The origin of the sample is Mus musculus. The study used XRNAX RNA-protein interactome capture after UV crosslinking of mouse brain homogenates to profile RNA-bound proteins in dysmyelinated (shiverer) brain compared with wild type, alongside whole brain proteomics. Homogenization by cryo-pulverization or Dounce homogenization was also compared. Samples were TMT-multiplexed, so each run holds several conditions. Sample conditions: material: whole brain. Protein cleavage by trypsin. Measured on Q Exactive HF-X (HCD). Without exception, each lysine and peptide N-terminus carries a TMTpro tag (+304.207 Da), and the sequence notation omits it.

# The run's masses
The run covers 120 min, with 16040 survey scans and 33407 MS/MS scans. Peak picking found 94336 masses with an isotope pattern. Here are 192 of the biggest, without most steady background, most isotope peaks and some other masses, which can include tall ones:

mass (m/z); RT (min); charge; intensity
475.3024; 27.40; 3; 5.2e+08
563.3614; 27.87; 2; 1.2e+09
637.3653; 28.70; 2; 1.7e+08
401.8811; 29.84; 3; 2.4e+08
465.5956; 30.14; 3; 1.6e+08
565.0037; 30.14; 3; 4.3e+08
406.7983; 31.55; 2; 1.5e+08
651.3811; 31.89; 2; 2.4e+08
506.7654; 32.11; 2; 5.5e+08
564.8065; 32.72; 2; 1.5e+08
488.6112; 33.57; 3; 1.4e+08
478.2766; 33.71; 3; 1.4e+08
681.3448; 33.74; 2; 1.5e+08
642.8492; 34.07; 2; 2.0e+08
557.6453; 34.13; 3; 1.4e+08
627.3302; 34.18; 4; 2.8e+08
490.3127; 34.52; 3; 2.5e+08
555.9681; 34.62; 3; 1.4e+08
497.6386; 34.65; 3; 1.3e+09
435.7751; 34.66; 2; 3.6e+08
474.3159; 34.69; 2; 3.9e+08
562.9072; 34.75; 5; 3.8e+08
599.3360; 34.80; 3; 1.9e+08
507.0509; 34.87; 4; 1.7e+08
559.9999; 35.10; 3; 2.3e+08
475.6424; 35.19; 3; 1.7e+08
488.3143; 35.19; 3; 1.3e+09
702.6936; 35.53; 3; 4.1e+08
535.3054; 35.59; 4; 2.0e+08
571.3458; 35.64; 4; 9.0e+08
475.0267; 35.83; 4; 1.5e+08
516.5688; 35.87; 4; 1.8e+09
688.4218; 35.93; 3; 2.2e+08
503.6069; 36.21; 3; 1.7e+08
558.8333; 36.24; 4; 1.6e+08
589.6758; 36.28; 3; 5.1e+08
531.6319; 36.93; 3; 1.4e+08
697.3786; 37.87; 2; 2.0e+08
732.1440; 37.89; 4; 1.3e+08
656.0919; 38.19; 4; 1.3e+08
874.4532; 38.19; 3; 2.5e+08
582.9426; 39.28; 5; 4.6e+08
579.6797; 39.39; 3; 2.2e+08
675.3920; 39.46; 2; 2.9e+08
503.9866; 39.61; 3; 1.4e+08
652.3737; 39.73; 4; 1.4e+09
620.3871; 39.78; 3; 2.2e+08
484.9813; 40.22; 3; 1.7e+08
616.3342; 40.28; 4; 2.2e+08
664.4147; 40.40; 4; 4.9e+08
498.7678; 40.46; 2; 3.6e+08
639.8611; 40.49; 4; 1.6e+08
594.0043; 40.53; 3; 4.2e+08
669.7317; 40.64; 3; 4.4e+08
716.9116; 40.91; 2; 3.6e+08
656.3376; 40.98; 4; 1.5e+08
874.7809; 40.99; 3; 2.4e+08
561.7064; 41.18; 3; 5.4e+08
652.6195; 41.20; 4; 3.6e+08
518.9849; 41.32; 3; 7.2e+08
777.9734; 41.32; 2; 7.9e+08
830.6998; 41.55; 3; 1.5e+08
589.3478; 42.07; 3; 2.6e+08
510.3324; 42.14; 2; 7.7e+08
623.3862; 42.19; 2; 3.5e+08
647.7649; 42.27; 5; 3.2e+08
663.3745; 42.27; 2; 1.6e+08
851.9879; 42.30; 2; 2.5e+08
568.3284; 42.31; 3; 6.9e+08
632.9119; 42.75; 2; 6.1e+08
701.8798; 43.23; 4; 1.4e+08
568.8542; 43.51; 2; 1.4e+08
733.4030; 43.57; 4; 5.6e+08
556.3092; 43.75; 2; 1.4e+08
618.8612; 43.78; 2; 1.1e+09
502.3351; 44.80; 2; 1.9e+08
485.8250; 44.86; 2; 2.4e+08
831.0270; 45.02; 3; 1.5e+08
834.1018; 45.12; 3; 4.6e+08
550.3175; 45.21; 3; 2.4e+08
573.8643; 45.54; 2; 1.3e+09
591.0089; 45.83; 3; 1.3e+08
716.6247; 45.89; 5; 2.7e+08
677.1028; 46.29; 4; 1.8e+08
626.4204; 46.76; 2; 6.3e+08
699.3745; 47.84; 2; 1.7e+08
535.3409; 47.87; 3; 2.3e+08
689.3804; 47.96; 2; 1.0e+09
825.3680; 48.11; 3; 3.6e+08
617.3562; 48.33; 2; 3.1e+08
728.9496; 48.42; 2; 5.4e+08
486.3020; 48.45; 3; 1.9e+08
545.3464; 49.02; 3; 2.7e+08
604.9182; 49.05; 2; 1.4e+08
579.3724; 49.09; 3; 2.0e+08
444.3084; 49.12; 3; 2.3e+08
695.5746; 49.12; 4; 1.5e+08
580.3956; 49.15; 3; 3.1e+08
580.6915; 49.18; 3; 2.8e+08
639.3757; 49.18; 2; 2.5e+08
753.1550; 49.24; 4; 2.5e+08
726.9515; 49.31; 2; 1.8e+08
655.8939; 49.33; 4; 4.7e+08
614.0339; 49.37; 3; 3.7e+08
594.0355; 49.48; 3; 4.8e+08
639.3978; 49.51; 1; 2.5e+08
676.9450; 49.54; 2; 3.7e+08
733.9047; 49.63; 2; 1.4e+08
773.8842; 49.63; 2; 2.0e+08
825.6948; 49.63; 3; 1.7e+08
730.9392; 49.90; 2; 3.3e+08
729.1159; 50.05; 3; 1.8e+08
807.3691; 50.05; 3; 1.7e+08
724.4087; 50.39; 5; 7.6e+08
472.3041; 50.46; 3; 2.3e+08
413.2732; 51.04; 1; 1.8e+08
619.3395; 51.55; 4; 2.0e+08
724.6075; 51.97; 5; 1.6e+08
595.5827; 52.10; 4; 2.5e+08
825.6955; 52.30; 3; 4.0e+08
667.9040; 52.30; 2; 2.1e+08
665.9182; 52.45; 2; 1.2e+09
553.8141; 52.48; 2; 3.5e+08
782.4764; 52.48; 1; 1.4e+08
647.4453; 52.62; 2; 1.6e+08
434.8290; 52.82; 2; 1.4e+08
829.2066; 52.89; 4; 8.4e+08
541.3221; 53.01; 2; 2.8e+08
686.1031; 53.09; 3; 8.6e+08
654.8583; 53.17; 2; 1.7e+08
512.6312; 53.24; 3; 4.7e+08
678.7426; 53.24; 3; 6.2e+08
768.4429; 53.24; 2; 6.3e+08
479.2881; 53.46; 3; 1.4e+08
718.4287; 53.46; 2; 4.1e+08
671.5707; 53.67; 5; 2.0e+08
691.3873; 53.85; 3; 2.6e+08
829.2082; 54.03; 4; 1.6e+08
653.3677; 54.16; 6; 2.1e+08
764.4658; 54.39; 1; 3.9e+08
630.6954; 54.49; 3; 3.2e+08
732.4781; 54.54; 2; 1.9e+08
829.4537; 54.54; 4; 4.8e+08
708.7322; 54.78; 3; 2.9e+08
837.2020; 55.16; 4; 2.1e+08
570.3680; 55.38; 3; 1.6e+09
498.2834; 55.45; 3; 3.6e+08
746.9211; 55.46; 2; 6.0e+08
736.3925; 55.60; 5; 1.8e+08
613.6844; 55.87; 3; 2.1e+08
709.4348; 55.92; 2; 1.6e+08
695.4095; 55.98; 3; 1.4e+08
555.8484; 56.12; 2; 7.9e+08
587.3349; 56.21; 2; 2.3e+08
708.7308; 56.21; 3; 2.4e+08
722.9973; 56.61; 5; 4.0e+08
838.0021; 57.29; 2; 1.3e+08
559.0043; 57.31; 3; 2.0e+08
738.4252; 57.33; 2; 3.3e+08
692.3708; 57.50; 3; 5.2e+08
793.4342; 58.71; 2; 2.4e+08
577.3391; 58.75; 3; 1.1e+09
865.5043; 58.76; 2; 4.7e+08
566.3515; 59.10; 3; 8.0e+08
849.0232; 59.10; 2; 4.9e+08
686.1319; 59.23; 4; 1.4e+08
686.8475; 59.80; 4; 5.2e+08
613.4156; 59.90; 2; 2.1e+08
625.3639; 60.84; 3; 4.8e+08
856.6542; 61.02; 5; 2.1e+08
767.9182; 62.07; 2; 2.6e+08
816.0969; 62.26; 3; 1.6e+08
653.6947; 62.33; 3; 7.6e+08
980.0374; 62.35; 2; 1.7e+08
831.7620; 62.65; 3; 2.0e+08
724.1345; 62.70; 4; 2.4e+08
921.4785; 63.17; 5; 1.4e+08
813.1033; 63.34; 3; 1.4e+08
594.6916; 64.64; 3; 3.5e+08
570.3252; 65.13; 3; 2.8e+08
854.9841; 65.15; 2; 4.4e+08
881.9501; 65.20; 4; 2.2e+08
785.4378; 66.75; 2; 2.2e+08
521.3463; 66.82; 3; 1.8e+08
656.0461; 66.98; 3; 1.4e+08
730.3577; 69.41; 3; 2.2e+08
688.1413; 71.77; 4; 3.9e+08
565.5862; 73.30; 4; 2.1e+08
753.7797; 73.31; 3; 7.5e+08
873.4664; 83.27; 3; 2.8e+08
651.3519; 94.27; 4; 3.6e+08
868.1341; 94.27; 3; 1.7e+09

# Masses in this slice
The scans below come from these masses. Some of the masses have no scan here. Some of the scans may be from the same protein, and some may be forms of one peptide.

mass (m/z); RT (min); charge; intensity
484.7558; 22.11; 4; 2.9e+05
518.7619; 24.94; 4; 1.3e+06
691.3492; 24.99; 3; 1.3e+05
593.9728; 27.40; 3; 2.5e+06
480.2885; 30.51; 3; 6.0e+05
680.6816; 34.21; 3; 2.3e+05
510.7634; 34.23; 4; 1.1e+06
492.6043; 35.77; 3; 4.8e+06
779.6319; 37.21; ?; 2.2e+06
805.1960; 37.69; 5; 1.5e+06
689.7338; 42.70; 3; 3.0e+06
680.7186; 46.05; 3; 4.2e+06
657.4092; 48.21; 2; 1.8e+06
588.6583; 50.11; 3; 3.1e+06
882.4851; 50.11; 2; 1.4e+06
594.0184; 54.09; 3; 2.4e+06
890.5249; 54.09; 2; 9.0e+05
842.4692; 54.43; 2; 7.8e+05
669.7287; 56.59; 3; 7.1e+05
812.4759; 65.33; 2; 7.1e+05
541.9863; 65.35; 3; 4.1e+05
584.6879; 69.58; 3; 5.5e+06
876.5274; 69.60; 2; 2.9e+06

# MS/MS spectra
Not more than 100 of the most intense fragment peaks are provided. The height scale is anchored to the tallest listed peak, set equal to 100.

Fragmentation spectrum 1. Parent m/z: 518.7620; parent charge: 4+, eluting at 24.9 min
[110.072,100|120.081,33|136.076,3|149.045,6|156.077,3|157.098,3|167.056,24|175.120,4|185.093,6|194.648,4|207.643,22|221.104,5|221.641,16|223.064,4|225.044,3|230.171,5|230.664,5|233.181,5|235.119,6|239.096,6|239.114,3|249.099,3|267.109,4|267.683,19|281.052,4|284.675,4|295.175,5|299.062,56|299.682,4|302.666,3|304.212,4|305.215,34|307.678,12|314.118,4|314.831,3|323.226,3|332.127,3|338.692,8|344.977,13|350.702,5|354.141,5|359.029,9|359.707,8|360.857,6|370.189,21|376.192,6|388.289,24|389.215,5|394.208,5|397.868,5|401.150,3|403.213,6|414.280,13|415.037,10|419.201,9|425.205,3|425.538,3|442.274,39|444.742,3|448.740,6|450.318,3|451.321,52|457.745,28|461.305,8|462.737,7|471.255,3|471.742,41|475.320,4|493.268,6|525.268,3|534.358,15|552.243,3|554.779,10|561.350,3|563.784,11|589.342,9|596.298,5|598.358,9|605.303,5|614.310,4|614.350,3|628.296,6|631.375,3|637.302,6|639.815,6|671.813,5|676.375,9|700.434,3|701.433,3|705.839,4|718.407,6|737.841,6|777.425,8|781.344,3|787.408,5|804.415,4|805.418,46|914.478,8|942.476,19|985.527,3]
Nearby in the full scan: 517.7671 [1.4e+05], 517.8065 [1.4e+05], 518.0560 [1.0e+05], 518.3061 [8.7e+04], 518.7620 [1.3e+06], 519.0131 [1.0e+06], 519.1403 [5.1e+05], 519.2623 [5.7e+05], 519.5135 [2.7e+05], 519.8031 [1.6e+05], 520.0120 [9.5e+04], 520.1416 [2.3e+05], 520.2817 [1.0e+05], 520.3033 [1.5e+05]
Fragment annotation: imm. H (110.072); y1 (451.321); b4 (805.418); b5^2+ (471.742); b1 (442.274); tag ion (305.215); imm. F (120.081); y2-64^2+ (267.683); b5 (942.476); b1^2+ (221.641); y2-64 (534.358); a1 (414.280); b7^2+ (563.784); b7-18^2+ (554.779); b2 (589.342); y2 (598.358); b3 (676.375); a5 (914.478); a4 (777.425); b3^2+ (338.692); b5-18^2+ (462.737); b8^2+ (637.302); internal PS (185.093); b8-18^2+ (628.296); b7^3+ (376.192); b4^2+ (403.213); internal HP (235.119); b10^2+ (737.841); internal SEH (354.141); b4-18^2+ (394.208); b2^2+ (295.175); b9-18^2+ (671.813); b4-18 (787.408); internal EH (267.109); y2^2+ (299.682); internal PSM(+15.99)-18 (314.118); a2 (561.350); internal PS-28 (157.098); b8^3+ M+1 (425.538); internal EH-28 (239.114); b8^3+ (425.205); internal EH-18 (249.099); internal PSM(+15.99) (332.127); b5^3+ (314.831)
Ranking:
* HFSEHPSM(+15.99)SNM(+15.99)K | very high
From: 17S U2 SnRNP complex component HTATSF1 (Htatsf1, Q8BGC0)

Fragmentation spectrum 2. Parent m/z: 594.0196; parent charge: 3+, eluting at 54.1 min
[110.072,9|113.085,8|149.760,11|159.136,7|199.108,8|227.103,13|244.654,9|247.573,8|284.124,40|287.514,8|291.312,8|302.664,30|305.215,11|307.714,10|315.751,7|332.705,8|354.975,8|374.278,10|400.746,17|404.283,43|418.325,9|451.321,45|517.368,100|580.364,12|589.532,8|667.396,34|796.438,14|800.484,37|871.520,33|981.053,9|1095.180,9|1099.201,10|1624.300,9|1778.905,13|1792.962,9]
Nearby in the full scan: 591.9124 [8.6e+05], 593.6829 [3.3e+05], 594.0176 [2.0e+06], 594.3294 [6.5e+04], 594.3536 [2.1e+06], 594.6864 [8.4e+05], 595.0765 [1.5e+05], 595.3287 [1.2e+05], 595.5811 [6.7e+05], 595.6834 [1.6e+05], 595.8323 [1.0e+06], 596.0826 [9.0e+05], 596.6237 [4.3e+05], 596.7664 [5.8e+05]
Fragment annotation: b2 (517.368); y1 (451.321); b1 (404.283); internal PEG (284.124); b5 (800.484); y3 (667.396); b6 (871.520); y4 (796.438); internal PE (227.103); y2 (580.364); tag ion (305.215); internal PE-28 (199.108)
Ranking:
* VIPEGALESEK | very high
From: Activity-dependent neuroprotector homeobox protein (Adnp, Q9Z103)

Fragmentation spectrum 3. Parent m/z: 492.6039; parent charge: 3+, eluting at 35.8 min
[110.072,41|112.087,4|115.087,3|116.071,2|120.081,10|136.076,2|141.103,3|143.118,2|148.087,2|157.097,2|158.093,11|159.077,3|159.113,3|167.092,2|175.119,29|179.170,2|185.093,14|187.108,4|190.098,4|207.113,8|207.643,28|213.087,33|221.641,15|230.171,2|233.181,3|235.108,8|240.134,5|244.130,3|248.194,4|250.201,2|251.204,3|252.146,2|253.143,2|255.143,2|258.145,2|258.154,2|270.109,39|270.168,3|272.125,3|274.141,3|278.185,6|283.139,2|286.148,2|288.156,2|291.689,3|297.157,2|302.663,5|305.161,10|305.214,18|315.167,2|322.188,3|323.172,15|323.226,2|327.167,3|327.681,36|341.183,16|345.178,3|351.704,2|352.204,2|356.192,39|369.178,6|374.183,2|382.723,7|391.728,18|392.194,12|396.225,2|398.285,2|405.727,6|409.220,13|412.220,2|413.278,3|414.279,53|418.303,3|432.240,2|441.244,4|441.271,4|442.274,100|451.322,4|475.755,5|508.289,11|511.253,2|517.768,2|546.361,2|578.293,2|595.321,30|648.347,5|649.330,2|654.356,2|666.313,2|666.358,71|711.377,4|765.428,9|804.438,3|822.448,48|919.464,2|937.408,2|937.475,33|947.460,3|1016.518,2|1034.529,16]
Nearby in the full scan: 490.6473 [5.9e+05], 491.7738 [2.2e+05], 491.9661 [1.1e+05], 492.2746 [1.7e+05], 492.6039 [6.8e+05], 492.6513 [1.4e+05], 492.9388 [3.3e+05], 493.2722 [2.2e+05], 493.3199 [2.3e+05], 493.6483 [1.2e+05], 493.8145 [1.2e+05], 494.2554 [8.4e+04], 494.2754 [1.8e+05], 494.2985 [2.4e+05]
Fragment annotation: b1 (442.274); y6 (666.358); a1 (414.279); y8 (822.448); imm. H (110.072); internal PDG (270.109); b4^2+ (356.192); b3^2+ (327.681); internal PD (213.087); y9 (937.475); y5 (595.321); y1 (175.119); tag ion (305.214); y10 (1034.529); b1^2+ (221.641); internal PD-28 (185.093); y3 (409.220); y3-17 (392.194); y1-17 (158.093); y4 (508.289); y2-17 (305.161); imm. F (120.081); y7 (765.428); internal SF-28 (207.113); internal SF (235.108); internal PDGV (369.178); b5^2+ (405.727); internal VAS-18 (240.134); b7-18^2+ (475.755); y6-18 (648.347); b4 (711.377); b6^2+ (441.244); internal SV (187.108); imm. R-17 (112.087); internal SV-28 (159.113); internal ASVS (345.178); internal DGV (272.125); internal AS (159.077); y8-18 (804.438); y2 (322.188); b2^2+ (270.168); internal SVS (274.141); y10-18 (1016.518); y6-17 (649.330); internal GVAS (315.167); y9-18 (919.464); b3 (654.356); internal VAS (258.145); b6-18^2+ (432.240); y5-17 (578.293); internal GV (157.097); y10^2+ (517.768)
Ranking:
* HPDGVASVSFR | very high
From: 17S U2 SnRNP complex component HTATSF1 (Htatsf1, Q8BGC0)

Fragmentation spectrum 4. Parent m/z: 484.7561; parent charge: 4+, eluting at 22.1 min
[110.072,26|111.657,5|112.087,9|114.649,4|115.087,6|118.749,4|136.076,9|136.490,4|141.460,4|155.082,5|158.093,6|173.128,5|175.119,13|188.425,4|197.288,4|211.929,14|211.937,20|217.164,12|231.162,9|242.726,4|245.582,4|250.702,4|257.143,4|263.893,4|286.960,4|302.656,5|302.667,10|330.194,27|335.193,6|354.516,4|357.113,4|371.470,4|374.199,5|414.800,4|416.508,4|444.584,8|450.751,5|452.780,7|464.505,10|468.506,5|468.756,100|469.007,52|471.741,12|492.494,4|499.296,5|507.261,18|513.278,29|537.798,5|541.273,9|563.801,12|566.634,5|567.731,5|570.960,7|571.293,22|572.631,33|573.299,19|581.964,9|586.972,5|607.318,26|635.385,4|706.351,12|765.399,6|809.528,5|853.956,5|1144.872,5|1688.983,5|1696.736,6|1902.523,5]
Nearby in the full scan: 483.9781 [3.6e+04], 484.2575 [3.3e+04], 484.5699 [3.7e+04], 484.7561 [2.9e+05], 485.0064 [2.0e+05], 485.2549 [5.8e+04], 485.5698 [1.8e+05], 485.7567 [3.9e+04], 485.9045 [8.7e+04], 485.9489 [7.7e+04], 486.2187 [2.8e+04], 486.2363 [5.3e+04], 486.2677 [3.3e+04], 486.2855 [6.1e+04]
Fragment annotation: p-64^4+ (468.756); p-64^4+ M+1 (469.007); y5 (513.278); y12^2+ (607.318); y10^2+ (507.261); y1 (175.119); y11^2+ (563.801); y9^2+ (471.741); b3-17 (706.351); imm. R-17 (112.087); b1^2+ (231.162); y6^2+ (335.193); y1-17 (158.093); y5^2+ (257.143)
Ranking:
* RM(+15.99)DSIAGSERPGPSR | very high
From: 17S U2 SnRNP complex component HTATSF1 (Htatsf1, Q8BGC0)

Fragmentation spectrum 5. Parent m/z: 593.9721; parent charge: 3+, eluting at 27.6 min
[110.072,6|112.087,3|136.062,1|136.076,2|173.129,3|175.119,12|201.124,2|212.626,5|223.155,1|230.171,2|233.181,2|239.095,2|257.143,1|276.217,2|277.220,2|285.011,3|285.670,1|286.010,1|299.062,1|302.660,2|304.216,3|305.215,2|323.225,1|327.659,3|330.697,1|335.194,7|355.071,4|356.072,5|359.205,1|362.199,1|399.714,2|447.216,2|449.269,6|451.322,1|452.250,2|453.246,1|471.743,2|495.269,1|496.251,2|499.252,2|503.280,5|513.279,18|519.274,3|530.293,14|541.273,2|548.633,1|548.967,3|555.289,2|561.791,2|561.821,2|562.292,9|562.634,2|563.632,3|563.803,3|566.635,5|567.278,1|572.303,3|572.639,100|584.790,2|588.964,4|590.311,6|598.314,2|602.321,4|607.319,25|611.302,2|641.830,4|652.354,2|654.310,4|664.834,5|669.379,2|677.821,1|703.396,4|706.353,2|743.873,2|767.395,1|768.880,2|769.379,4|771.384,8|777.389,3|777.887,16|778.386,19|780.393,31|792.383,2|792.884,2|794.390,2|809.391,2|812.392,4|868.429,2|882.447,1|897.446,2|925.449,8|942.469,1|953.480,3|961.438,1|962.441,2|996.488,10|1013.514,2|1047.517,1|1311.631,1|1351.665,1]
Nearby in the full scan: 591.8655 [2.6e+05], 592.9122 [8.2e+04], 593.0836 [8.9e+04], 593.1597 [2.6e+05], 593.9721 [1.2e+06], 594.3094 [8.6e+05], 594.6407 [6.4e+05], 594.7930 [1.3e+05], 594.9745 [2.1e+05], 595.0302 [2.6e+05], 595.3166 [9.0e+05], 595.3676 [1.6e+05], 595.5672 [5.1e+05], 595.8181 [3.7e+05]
Relative to scan 4, the neutral mass is about 156.10 Da lighter. Shared peaks include scan 4's y1, y5, y5^2+, y6^2+, y9^2+, y11^2+ and y12^2+.
Fragment annotation: p-64^3+ (572.639); y12^2+ (607.319); y5 (513.279); y1 (175.119); y10-17 (996.488); y9-17 (925.449); y6^2+ (335.194); b3-64 (590.311); y13^2+ (664.834); b2-64 (503.280); b3 (654.310); b4-64 (703.396); y11^2+ (563.803); imm. R-17 (112.087); y6 (669.379); y5-17 (496.251); y6-17 (652.354); b13-18^2+ (794.390); y8-17 (868.429); b1 (452.250); y12-18^2+ (598.314); y11-17^2+ (555.289); y9^2+ (471.743); y7^2+ (399.714); y10 (1013.514); tag ion (305.215); b2 (567.278); y5-18 (495.269); y13-17 (1311.631); y3 (359.205); y5^2+ (257.143); b4 (767.395); y9 (942.469)
Ranking:
* M(+15.99)DSIAGSERPGPSR | very high
From: 17S U2 SnRNP complex component HTATSF1 (Htatsf1, Q8BGC0)

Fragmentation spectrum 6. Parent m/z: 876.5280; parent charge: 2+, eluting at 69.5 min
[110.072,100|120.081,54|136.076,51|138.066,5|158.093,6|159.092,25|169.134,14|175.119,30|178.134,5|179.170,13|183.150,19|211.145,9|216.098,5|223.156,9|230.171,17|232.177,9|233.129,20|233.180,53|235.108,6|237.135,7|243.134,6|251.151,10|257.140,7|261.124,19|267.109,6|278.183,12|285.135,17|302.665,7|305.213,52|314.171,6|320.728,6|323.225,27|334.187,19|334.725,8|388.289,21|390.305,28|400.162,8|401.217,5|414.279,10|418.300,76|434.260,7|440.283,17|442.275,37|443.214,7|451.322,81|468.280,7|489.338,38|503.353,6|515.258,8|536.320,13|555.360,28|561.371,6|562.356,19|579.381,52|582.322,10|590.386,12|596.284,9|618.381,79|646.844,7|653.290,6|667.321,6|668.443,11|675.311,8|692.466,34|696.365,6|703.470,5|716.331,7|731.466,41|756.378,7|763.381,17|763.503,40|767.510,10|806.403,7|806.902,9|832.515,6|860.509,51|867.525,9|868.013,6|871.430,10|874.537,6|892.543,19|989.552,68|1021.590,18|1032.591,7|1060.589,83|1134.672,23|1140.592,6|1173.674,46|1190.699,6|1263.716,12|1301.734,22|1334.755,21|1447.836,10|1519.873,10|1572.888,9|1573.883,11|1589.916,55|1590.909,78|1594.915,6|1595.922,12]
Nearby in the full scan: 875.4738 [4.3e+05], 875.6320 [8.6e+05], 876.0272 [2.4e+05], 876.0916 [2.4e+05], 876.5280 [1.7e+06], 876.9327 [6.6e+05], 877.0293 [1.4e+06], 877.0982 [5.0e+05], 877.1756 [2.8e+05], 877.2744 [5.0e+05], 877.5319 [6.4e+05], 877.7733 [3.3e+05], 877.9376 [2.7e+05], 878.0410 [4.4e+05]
Fragment annotation: b7 (1060.589); y1 (451.322); b3 (618.381); b1 (418.300); b6 (989.552); tag ion (305.213); y2 (579.381); b5 (860.509); b8 (1173.674); b4 (731.466); y4 (763.503); b2 (489.338); y3 (692.466); a1 (390.305); y7 (1134.672); b9 (1301.734); y9 (1334.755); y5 (892.543); y2-17 (562.356); y6 (1021.590); a3 (590.386); y8 (1263.716); p-18^2+ (867.525); internal AELE (443.214); a7 (1032.591); y2-18 (561.371); a5 (832.515); y5-18 (874.537); p-17^2+ (868.013); internal EL (243.134); internal AEL (314.171); a4 (703.470)
Ranking:
* LAELEEALQK | very high
From: Keratin, type II cytoskeletal 5 (KRT5, P13647, Homo sapiens) (or a close relative), a common contaminant

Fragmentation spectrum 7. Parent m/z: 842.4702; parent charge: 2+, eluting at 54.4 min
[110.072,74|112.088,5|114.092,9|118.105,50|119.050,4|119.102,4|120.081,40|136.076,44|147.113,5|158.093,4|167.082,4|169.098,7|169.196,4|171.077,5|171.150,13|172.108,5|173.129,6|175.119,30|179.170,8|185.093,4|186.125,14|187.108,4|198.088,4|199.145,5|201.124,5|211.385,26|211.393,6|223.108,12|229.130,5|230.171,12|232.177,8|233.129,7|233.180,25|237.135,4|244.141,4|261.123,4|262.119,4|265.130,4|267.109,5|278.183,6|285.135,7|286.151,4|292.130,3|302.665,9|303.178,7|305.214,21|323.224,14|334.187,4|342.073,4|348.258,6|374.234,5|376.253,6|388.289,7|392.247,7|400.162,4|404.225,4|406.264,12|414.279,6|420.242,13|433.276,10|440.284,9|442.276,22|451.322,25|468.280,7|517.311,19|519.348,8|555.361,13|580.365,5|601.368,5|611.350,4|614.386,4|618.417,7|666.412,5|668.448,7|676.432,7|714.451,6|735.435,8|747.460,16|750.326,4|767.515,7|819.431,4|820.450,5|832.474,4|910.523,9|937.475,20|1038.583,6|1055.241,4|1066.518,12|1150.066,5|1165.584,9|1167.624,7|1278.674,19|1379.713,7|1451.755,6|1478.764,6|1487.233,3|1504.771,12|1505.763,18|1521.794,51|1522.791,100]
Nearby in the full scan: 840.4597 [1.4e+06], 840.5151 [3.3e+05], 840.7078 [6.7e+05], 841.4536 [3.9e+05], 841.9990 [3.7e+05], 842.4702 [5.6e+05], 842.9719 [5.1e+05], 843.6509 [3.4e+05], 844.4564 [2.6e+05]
Fragment annotation: imm. Y (136.076); y1 (175.119); tag ion (305.214); y8 (937.475); y5 (517.311); y11 (1278.674); b4 (747.460); b1 (406.264); y9 (1066.518); y10 (1165.584); b5 (910.523); b2 (519.348); b7 (1167.624); b3 (618.417); y3 (303.178); b6 (1038.583); imm. R-17 (112.088); y2-17 (229.130); y3-17 (286.151); y4 (404.225); y1-17 (158.093)
Ranking:
* TLVEYQELTGAR | very high
From: RNA-binding protein Nova-1 (Nova1, Q9JKN6) (or a close relative)

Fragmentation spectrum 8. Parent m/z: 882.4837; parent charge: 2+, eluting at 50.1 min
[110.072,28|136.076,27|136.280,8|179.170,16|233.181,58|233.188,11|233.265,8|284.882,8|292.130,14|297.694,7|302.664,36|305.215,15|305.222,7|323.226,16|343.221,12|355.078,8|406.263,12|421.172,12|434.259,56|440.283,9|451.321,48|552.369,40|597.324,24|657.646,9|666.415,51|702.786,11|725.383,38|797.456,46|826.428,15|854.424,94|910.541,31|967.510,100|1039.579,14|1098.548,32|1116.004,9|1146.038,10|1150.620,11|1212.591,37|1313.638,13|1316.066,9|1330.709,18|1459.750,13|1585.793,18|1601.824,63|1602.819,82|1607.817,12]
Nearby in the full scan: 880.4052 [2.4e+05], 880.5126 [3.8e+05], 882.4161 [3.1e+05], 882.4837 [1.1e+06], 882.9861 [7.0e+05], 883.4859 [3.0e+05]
Fragment annotation: b5 (967.510); b4 (854.424); b1 (434.259); y3 (666.415); y1 (451.321); y4 (797.456); y2 (552.369); b3 (725.383); b7 (1212.591); b6 (1098.548); y5 (910.541); imm. Y (136.076); b2 (597.324); y8 (1330.709); tag ion (305.215); a4 (826.428); y6 (1039.579); internal YQ (292.130); b8 (1313.638); a1 (406.263); internal YQE (421.172); y7-17 (1150.620)
Ranking:
* EYQELMNTK | very high
From: Keratin, type II cytoskeletal 5 (KRT5, P13647, Homo sapiens) (or a close relative), a common contaminant

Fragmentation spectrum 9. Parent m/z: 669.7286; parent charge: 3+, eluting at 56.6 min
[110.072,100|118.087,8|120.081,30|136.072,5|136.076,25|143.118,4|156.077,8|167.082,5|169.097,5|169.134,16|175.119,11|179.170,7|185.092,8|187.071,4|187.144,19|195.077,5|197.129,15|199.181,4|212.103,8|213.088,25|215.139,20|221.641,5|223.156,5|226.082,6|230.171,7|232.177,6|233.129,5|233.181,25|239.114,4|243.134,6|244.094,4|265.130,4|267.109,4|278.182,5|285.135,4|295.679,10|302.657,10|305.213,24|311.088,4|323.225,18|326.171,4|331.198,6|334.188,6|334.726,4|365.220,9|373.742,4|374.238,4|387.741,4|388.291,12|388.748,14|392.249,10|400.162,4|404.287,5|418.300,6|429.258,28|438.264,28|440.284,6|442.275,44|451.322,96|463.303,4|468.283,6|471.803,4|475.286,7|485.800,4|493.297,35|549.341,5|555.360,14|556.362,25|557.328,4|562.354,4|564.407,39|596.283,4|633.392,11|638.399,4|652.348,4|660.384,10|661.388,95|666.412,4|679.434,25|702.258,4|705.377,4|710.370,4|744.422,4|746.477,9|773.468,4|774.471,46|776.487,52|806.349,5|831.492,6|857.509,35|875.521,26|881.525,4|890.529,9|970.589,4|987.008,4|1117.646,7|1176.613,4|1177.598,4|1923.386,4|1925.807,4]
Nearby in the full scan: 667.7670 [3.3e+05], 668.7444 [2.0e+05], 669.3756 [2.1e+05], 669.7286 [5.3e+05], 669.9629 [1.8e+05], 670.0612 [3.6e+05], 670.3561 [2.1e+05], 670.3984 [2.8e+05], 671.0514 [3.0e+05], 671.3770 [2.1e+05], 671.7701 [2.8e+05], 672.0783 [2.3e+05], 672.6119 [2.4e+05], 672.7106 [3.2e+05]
Fragment annotation: y1 (451.322); b4 (661.388); y4 (776.487); b5 (774.471); y2 (564.407); b6-18 (857.509); b2 (493.297); b6 (875.521); y3 (679.434); tag ion (305.213); y4^2+ (388.748); a4 (633.392); b1 (392.249); y5 (890.529); a5 (746.477); b8 (1117.646); b2-18 (475.286); b7-18 (970.589); a3 (562.354); internal PDI (326.171)
Ranking:
* STPAITLENPDIK | very high
From: NADH-cytochrome b5 reductase 3 (Cyb5r3, Q9DCN2)

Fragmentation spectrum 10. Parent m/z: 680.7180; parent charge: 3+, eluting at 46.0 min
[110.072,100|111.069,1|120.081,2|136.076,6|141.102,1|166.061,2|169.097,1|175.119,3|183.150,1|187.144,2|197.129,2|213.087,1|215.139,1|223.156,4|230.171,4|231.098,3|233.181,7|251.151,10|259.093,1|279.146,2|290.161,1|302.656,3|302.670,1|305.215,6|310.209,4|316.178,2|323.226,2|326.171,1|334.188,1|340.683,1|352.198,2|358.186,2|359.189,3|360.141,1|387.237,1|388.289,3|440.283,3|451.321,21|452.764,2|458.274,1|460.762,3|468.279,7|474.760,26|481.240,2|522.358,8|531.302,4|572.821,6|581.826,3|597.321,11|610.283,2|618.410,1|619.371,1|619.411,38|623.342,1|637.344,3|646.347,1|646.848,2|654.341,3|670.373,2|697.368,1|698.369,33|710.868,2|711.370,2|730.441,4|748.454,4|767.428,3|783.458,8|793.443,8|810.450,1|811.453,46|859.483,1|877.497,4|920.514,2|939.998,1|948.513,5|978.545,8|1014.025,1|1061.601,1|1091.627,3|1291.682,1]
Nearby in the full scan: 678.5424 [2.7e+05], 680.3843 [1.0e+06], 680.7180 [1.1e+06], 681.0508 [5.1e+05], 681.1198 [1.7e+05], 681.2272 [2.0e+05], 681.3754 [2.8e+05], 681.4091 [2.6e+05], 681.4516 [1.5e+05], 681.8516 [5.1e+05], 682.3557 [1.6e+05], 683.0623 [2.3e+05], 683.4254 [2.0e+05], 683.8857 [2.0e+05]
Fragment annotation: imm. H (110.072); b4 (811.453); y3 (619.411); b3 (698.369); b5^2+ (474.760); y1 (451.321); b2 (597.321); internal IH (251.151); b4-18 (793.443); y6 (978.545); y2 (522.358); a4 (783.458); b1 (468.279); tag ion (305.215); b7-18^2+ (572.821); imm. Y (136.076); b5 (948.513); y4-18 (730.441); internal IH-28 (223.156); y5 (877.497); b6^2+ (531.302); y4 (748.454); y3^2+ (310.209); b7^2+ (581.826); y7 (1091.627); a1 (440.283); internal ET (231.098); b8-18^2+ (637.344); internal TI-18 (197.129); a3 (670.373); b8^2+ M+1 (646.848); internal TIH (352.198); internal ETIH (481.240); b9^2+ M+1 (711.370); a5 (920.514); b9^2+ (710.868); internal TI-28 (187.144); y5-18 (859.483); internal TIH-18 (334.188); internal TI (215.139); internal PA-28 (141.102); internal PA (169.097); b8^2+ (646.347); internal ET-18 (213.087); b6 (1061.601); internal EE (259.093); internal TEE (360.141); b8 (1291.682)
Ranking:
* YETIHLTEEPAK as its M+1 isotope | very high
From: Activity-dependent neuroprotector homeobox protein (Adnp, Q9Z103)

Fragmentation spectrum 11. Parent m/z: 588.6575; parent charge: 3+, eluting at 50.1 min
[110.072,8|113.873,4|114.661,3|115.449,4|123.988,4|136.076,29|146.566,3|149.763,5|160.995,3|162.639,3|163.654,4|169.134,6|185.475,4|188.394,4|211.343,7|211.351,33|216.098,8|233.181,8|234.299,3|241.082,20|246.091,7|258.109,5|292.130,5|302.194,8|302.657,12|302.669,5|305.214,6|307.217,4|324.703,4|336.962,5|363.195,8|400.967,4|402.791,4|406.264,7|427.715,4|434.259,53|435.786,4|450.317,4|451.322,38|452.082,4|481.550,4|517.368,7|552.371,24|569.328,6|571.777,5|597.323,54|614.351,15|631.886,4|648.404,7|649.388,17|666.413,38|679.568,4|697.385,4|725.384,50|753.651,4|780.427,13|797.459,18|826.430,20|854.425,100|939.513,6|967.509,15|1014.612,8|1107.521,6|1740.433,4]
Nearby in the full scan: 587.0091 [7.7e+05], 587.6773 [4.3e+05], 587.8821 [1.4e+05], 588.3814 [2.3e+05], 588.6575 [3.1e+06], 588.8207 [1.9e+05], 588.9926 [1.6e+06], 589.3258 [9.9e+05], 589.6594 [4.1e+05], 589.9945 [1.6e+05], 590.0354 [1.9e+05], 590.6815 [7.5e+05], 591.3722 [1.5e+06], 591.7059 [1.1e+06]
The same neutral mass as scan 8, in a different charge state and at about the same time. Recurring here: scan 8's b2, b3, b4, b5, y1, y2, y3 and y4.
Fragment annotation: b4 (854.425); b2 (597.323); b1 (434.259); b3 (725.384); y1 (451.322); y3 (666.413); imm. Y (136.076); y2 (552.371); a4 (826.430); y4 (797.459); y3-17 (649.388); b5 (967.509); y4-17 (780.427); internal NT (216.098); a1 (406.264); internal MN (246.091); y3-18 (648.404); tag ion (305.214); a2 (569.328); a5 (939.513); internal QE (258.109); internal YQ (292.130); a3 (697.385); y3-18^2+ (324.703)
Ranking:
* EYQELMNTK | very high
From: Keratin, type II cytoskeletal 5 (KRT5, P13647, Homo sapiens) (or a close relative), a common contaminant

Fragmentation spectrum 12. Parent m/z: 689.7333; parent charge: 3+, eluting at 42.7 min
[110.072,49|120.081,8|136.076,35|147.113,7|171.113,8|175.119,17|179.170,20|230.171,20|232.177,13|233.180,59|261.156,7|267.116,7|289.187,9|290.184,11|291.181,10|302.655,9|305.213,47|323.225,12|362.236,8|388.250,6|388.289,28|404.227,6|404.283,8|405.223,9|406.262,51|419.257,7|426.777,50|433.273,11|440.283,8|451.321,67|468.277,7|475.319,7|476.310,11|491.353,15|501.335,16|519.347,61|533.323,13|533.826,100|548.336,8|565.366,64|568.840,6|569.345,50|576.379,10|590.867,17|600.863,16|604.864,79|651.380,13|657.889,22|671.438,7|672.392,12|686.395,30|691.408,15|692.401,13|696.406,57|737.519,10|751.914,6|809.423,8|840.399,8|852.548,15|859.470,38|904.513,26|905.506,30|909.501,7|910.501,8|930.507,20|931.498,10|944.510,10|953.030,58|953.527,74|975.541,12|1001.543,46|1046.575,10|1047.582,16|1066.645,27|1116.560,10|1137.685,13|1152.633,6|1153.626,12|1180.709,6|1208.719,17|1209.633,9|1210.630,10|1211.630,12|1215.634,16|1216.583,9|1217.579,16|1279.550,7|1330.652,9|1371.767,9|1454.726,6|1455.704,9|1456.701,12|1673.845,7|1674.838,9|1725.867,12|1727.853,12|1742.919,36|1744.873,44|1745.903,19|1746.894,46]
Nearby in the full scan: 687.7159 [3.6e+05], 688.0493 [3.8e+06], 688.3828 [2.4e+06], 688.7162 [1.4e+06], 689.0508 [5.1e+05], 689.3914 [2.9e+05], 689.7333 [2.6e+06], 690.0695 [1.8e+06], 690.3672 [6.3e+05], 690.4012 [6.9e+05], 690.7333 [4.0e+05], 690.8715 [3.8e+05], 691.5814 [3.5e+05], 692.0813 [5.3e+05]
Fragment annotation: b4^2+ (533.826); b6^2+ (604.864); y1 (451.321); y2 (565.366); y3 (696.406); b2^2+ (426.777); b5^2+ (569.345); tag ion (305.213); y6 (1001.543); y4 (859.470); imm. Y (136.076); b7^2+ (686.395); b4 (1066.645); y5 (930.507); b6 (1208.719); y8 (1215.634); b2 (852.548); b5 (1137.685); b3^2+ (476.310); b1 (737.519); y2-17 (548.336); b8^2+ (751.914)
Ranking:
* KDVDAAYMNK | very high
From: Keratin, type II cytoskeletal 5 (KRT5, P13647, Homo sapiens) (or a close relative), a common contaminant

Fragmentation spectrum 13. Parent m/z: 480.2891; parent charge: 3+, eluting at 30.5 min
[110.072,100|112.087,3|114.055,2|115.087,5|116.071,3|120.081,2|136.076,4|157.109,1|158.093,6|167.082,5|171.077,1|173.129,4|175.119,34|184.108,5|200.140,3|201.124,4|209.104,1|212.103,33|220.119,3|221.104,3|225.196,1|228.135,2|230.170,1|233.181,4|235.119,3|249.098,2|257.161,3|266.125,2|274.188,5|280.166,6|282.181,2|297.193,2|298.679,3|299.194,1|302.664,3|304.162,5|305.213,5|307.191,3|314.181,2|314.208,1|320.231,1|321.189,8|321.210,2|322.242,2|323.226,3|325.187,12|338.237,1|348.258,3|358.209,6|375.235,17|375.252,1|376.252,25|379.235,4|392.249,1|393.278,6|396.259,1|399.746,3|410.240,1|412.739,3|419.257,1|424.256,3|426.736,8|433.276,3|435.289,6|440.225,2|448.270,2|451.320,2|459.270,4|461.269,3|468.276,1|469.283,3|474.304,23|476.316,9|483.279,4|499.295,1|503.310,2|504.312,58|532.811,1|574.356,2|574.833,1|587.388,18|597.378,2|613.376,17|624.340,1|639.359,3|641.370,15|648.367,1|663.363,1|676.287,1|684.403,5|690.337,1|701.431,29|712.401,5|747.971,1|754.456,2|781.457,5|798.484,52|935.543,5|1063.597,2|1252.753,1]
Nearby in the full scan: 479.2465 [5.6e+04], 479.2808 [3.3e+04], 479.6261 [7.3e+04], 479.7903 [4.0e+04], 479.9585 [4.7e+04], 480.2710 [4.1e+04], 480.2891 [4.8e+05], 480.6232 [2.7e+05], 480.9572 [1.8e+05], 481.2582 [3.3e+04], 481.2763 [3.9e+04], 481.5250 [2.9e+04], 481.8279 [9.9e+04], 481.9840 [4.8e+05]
Fragment annotation: imm. H (110.072); b2 (504.312); y7 (798.484); y1 (175.119); internal PN (212.103); y6 (701.431); b1 (376.252); y4 (474.304); y5 (587.388); y3 (375.235); a3 (613.376); b3 (641.370); internal PNI (325.187); a2 (476.316); b5^2+ (426.736); b3^2+ (321.189); y1-17 (158.093); y3-17 (358.209); tag ion (305.213); y6-17 (684.403); internal PN-28 (184.108); y2 (274.188); y8 (935.543); y7-17 (781.457); internal VT (201.124); internal VT-28 (173.129); b6^2+ (483.279); y8-18^2+ (459.270); y7^2+ (399.746); a1 (348.258); internal PNIV (424.256); internal NI-28 (200.140); imm. R-17 (112.087); y2-17 (257.161); internal HP (235.119); internal NI (228.135); y9 (1063.597); internal QH (266.125); y8^2+ (468.276); b7^2+ (532.811); b3-17 (624.340); y1-18 (157.109); internal IVT (314.208)
Ranking:
* AQHPNIVTVR | very high
From: Cyclin-dependent kinase 11B (Cdk11b, P24788)

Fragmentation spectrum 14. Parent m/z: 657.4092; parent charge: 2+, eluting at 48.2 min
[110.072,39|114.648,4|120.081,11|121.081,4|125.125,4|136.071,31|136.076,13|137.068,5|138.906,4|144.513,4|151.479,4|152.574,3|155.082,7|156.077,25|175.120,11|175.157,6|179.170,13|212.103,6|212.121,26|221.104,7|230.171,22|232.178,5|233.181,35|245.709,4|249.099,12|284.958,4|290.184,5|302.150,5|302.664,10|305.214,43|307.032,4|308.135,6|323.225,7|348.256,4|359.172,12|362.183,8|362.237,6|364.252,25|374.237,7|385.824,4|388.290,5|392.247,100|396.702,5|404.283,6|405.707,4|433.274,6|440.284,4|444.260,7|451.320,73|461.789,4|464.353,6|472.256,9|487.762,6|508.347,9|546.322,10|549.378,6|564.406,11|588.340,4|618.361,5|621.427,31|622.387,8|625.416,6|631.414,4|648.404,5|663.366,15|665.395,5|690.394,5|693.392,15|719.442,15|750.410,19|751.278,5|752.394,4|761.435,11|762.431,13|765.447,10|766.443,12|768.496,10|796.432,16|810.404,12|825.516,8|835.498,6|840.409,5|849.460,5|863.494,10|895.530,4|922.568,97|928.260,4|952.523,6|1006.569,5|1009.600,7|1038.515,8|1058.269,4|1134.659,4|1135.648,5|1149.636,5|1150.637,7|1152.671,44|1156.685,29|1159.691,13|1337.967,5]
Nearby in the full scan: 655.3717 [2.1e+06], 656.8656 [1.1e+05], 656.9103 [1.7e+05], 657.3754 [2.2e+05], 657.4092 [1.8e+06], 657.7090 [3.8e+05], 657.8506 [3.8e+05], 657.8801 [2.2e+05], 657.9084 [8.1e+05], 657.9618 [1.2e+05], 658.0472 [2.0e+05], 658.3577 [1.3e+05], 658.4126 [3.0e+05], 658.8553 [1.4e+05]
Fragment annotation: b1 (392.247); y6 (922.568); y1 (451.320); tag ion (305.214); y3 (621.427); a1 (364.252); b5 (750.410); b4 (693.392); internal PGFG (359.172); imm. F (120.081); y2 (564.406); y4 (768.496); b3 (546.322); b6 (863.494); internal PGFGI (472.256); y5 (825.516); a6 (835.498); internal PGF (302.150); p-18^2+ (648.404); a4 (665.395); y6^2+ (461.789)
Ranking:
* SPGFGIK | very high
From: Pre-mRNA-processing factor 40 homolog B (Prpf40b, Q80W14)

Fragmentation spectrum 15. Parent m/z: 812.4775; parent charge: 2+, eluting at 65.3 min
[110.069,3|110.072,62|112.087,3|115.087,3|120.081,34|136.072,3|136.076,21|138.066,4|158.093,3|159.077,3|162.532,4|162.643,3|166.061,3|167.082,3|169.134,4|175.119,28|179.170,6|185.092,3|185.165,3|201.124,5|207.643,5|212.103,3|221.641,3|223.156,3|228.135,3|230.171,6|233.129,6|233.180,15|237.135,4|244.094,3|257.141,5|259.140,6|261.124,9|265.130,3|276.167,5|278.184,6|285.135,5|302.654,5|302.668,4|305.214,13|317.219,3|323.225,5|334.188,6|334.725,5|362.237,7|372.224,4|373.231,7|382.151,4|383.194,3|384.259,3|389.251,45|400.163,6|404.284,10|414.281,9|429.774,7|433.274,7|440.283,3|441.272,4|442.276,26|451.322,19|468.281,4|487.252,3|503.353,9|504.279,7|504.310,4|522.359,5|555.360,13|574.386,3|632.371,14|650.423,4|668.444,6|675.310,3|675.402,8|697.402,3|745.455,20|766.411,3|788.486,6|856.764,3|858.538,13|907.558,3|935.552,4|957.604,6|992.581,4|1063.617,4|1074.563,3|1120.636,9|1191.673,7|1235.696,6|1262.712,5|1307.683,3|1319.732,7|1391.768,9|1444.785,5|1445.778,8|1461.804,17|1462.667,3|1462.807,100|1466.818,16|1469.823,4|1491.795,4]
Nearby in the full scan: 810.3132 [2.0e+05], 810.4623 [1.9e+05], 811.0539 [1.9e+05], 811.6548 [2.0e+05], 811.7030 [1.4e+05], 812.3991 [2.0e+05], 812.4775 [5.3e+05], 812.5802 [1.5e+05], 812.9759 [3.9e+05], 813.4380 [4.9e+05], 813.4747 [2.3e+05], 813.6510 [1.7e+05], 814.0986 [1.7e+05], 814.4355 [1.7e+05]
Fragment annotation: y3 (389.251); y1 (175.119); imm. Y (136.076); b6 (745.455); b5 (632.371); b7 (858.538); tag ion (305.214); y10 (1120.636); b1 (362.237); y11 (1191.673); b2 (433.274); y4 (504.279); y2-17 (259.140); b10 (1235.696); b8 (957.604); y12 (1262.712); y2 (276.167); b3 (504.310); y9 (1063.617); y3-17 (372.224); y8 (992.581); imm. R-17 (112.087); y4-17 (487.252); y1-17 (158.093); y6 (766.411)
Ranking:
* GAAGALLVYDITR | very high
From: Ras-related protein Rab-2A (Rab2a, P53994) (or a close relative)

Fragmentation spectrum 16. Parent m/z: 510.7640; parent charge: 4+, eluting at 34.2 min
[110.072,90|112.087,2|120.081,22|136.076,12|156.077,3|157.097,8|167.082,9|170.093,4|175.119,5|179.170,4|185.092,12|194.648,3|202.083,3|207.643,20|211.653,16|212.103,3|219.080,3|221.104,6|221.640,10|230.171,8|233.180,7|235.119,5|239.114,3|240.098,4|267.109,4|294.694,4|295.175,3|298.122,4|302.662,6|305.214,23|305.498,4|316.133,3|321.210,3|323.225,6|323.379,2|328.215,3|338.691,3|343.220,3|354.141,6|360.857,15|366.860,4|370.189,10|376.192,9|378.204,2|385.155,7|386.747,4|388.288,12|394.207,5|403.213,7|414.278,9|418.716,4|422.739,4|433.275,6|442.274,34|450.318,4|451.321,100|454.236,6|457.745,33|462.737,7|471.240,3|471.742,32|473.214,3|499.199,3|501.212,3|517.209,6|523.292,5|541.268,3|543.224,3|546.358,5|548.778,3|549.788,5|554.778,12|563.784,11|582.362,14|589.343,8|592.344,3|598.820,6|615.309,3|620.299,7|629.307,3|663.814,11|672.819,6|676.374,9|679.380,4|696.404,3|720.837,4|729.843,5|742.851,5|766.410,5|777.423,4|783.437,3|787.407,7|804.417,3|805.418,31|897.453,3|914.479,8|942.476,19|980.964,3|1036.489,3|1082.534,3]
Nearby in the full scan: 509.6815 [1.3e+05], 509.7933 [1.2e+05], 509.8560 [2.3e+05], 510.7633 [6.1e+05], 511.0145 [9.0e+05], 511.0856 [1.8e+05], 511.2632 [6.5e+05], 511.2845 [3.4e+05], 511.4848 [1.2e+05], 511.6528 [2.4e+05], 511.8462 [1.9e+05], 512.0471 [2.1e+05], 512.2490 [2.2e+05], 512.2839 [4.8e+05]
Compared with scan 1, the neutral mass is about 31.99 Da lighter. Recurring here: scan 1's b3^2+, b4, b4^2+, b5, b5^2+, b7^2+, b7^3+ and y1.
Fragment annotation: y1 (451.321); imm. H (110.072); b1 (442.274); y5^2+ (457.745); b5^2+ (471.742); b4 (805.418); tag ion (305.214); imm. F (120.081); b5 (942.476); y2 (582.362); b7-18^2+ (554.778); internal PS (185.092); b7^2+ (563.784); b9-18^2+ (663.814); b1^2+ (221.640); b7^3+ (376.192); b3 (676.374); internal PS-18 (167.082); a1 (414.278); internal PS-28 (157.097); b2 (589.343); y5 (914.479); b4-18 (787.407); b8-18^2+ (620.299); b4^2+ (403.213); b5-18^2+ (462.737); internal SEH (354.141); internal PSMSN (517.209); b9^2+ (672.819); b10^2+ (729.843); b4-18^2+ (394.207); y4-17 (766.410); y7^2+ (549.788); internal HP (235.119); a4 (777.423); internal PSM-18 (298.122); internal EH (267.109); b10-18^2+ (720.837); y3-17 (679.380); internal FSEH (501.212); b8^2+ (629.307); internal EH-28 (239.114); internal SN (202.083); internal PSM (316.133); b3^2+ (338.691); y5-17 (897.453); y3 (696.404); internal SM (219.080); b2^2+ (295.175); y7-17^2+ (541.268); y4 (783.437)
Ranking:
* HFSEHPSMSNMK | very high
From: 17S U2 SnRNP complex component HTATSF1 (Htatsf1, Q8BGC0)

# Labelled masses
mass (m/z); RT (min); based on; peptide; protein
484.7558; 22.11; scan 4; RM(+15.99)DSIAGSERPGPSR; Htatsf1
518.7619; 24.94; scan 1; HFSEHPSM(+15.99)SNM(+15.99)K; Htatsf1
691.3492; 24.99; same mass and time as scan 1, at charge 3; HFSEHPSM(+15.99)SNM(+15.99)K; Htatsf1
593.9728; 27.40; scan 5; M(+15.99)DSIAGSERPGPSR; Htatsf1
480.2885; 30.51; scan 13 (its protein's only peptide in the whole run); AQHPNIVTVR; Cdk11b (rests on one peptide)
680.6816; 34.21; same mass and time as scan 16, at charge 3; HFSEHPSMSNMK; Htatsf1
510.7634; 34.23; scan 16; HFSEHPSMSNMK; Htatsf1
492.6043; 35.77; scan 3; HPDGVASVSFR; Htatsf1
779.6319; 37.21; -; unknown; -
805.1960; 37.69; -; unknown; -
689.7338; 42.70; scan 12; KDVDAAYMNK; KRT5 of Homo sapiens (or a close relative), a contaminant
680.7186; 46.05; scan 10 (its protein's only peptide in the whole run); YETIHLTEEPAK as its M+1 isotope; Adnp (rests on one peptide)
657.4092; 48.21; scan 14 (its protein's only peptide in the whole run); SPGFGIK; Prpf40b (rests on one peptide)
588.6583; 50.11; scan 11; EYQELMNTK; KRT5 of Homo sapiens (or a close relative), a contaminant
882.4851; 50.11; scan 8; EYQELMNTK; KRT5 of Homo sapiens (or a close relative), a contaminant
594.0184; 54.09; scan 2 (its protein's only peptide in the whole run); VIPEGALESEK; Adnp (rests on one peptide)
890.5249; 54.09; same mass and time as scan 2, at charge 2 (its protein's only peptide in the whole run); VIPEGALESEK; Adnp (rests on one peptide)
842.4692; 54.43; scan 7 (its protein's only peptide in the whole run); TLVEYQELTGAR; Nova1 (or a close relative) (rests on one peptide)
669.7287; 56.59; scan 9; STPAITLENPDIK; Cyb5r3
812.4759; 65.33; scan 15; GAAGALLVYDITR; Rab2a (or a close relative)
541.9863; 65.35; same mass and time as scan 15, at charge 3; GAAGALLVYDITR; Rab2a (or a close relative)
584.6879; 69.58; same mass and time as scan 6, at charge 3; LAELEEALQK; KRT5 of Homo sapiens (or a close relative), a contaminant
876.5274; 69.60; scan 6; LAELEEALQK; KRT5 of Homo sapiens (or a close relative), a contaminant

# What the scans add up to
- Scans 1, 3, 4, 5 and 16: 4 peptides of 17S U2 SnRNP complex component HTATSF1 (Htatsf1, Q8BGC0). These scans cover residues 311-321, 385-399 and 402-413 of its 757 residues.
- Scans 2 and 10: 2 peptides of Activity-dependent neuroprotector homeobox protein (Adnp, Q9Z103). These scans cover residues 914-924 and 942-953 of its 1108 residues.
- Scans 6, 8, 11 and 12: 3 peptides of Keratin, type II cytoskeletal 5 (KRT5, P13647, Homo sapiens), a common contaminant. These scans cover residues 277-286, 432-441 and 452-460 of its 590 residues. 1 of the peptides could also come from a close relative.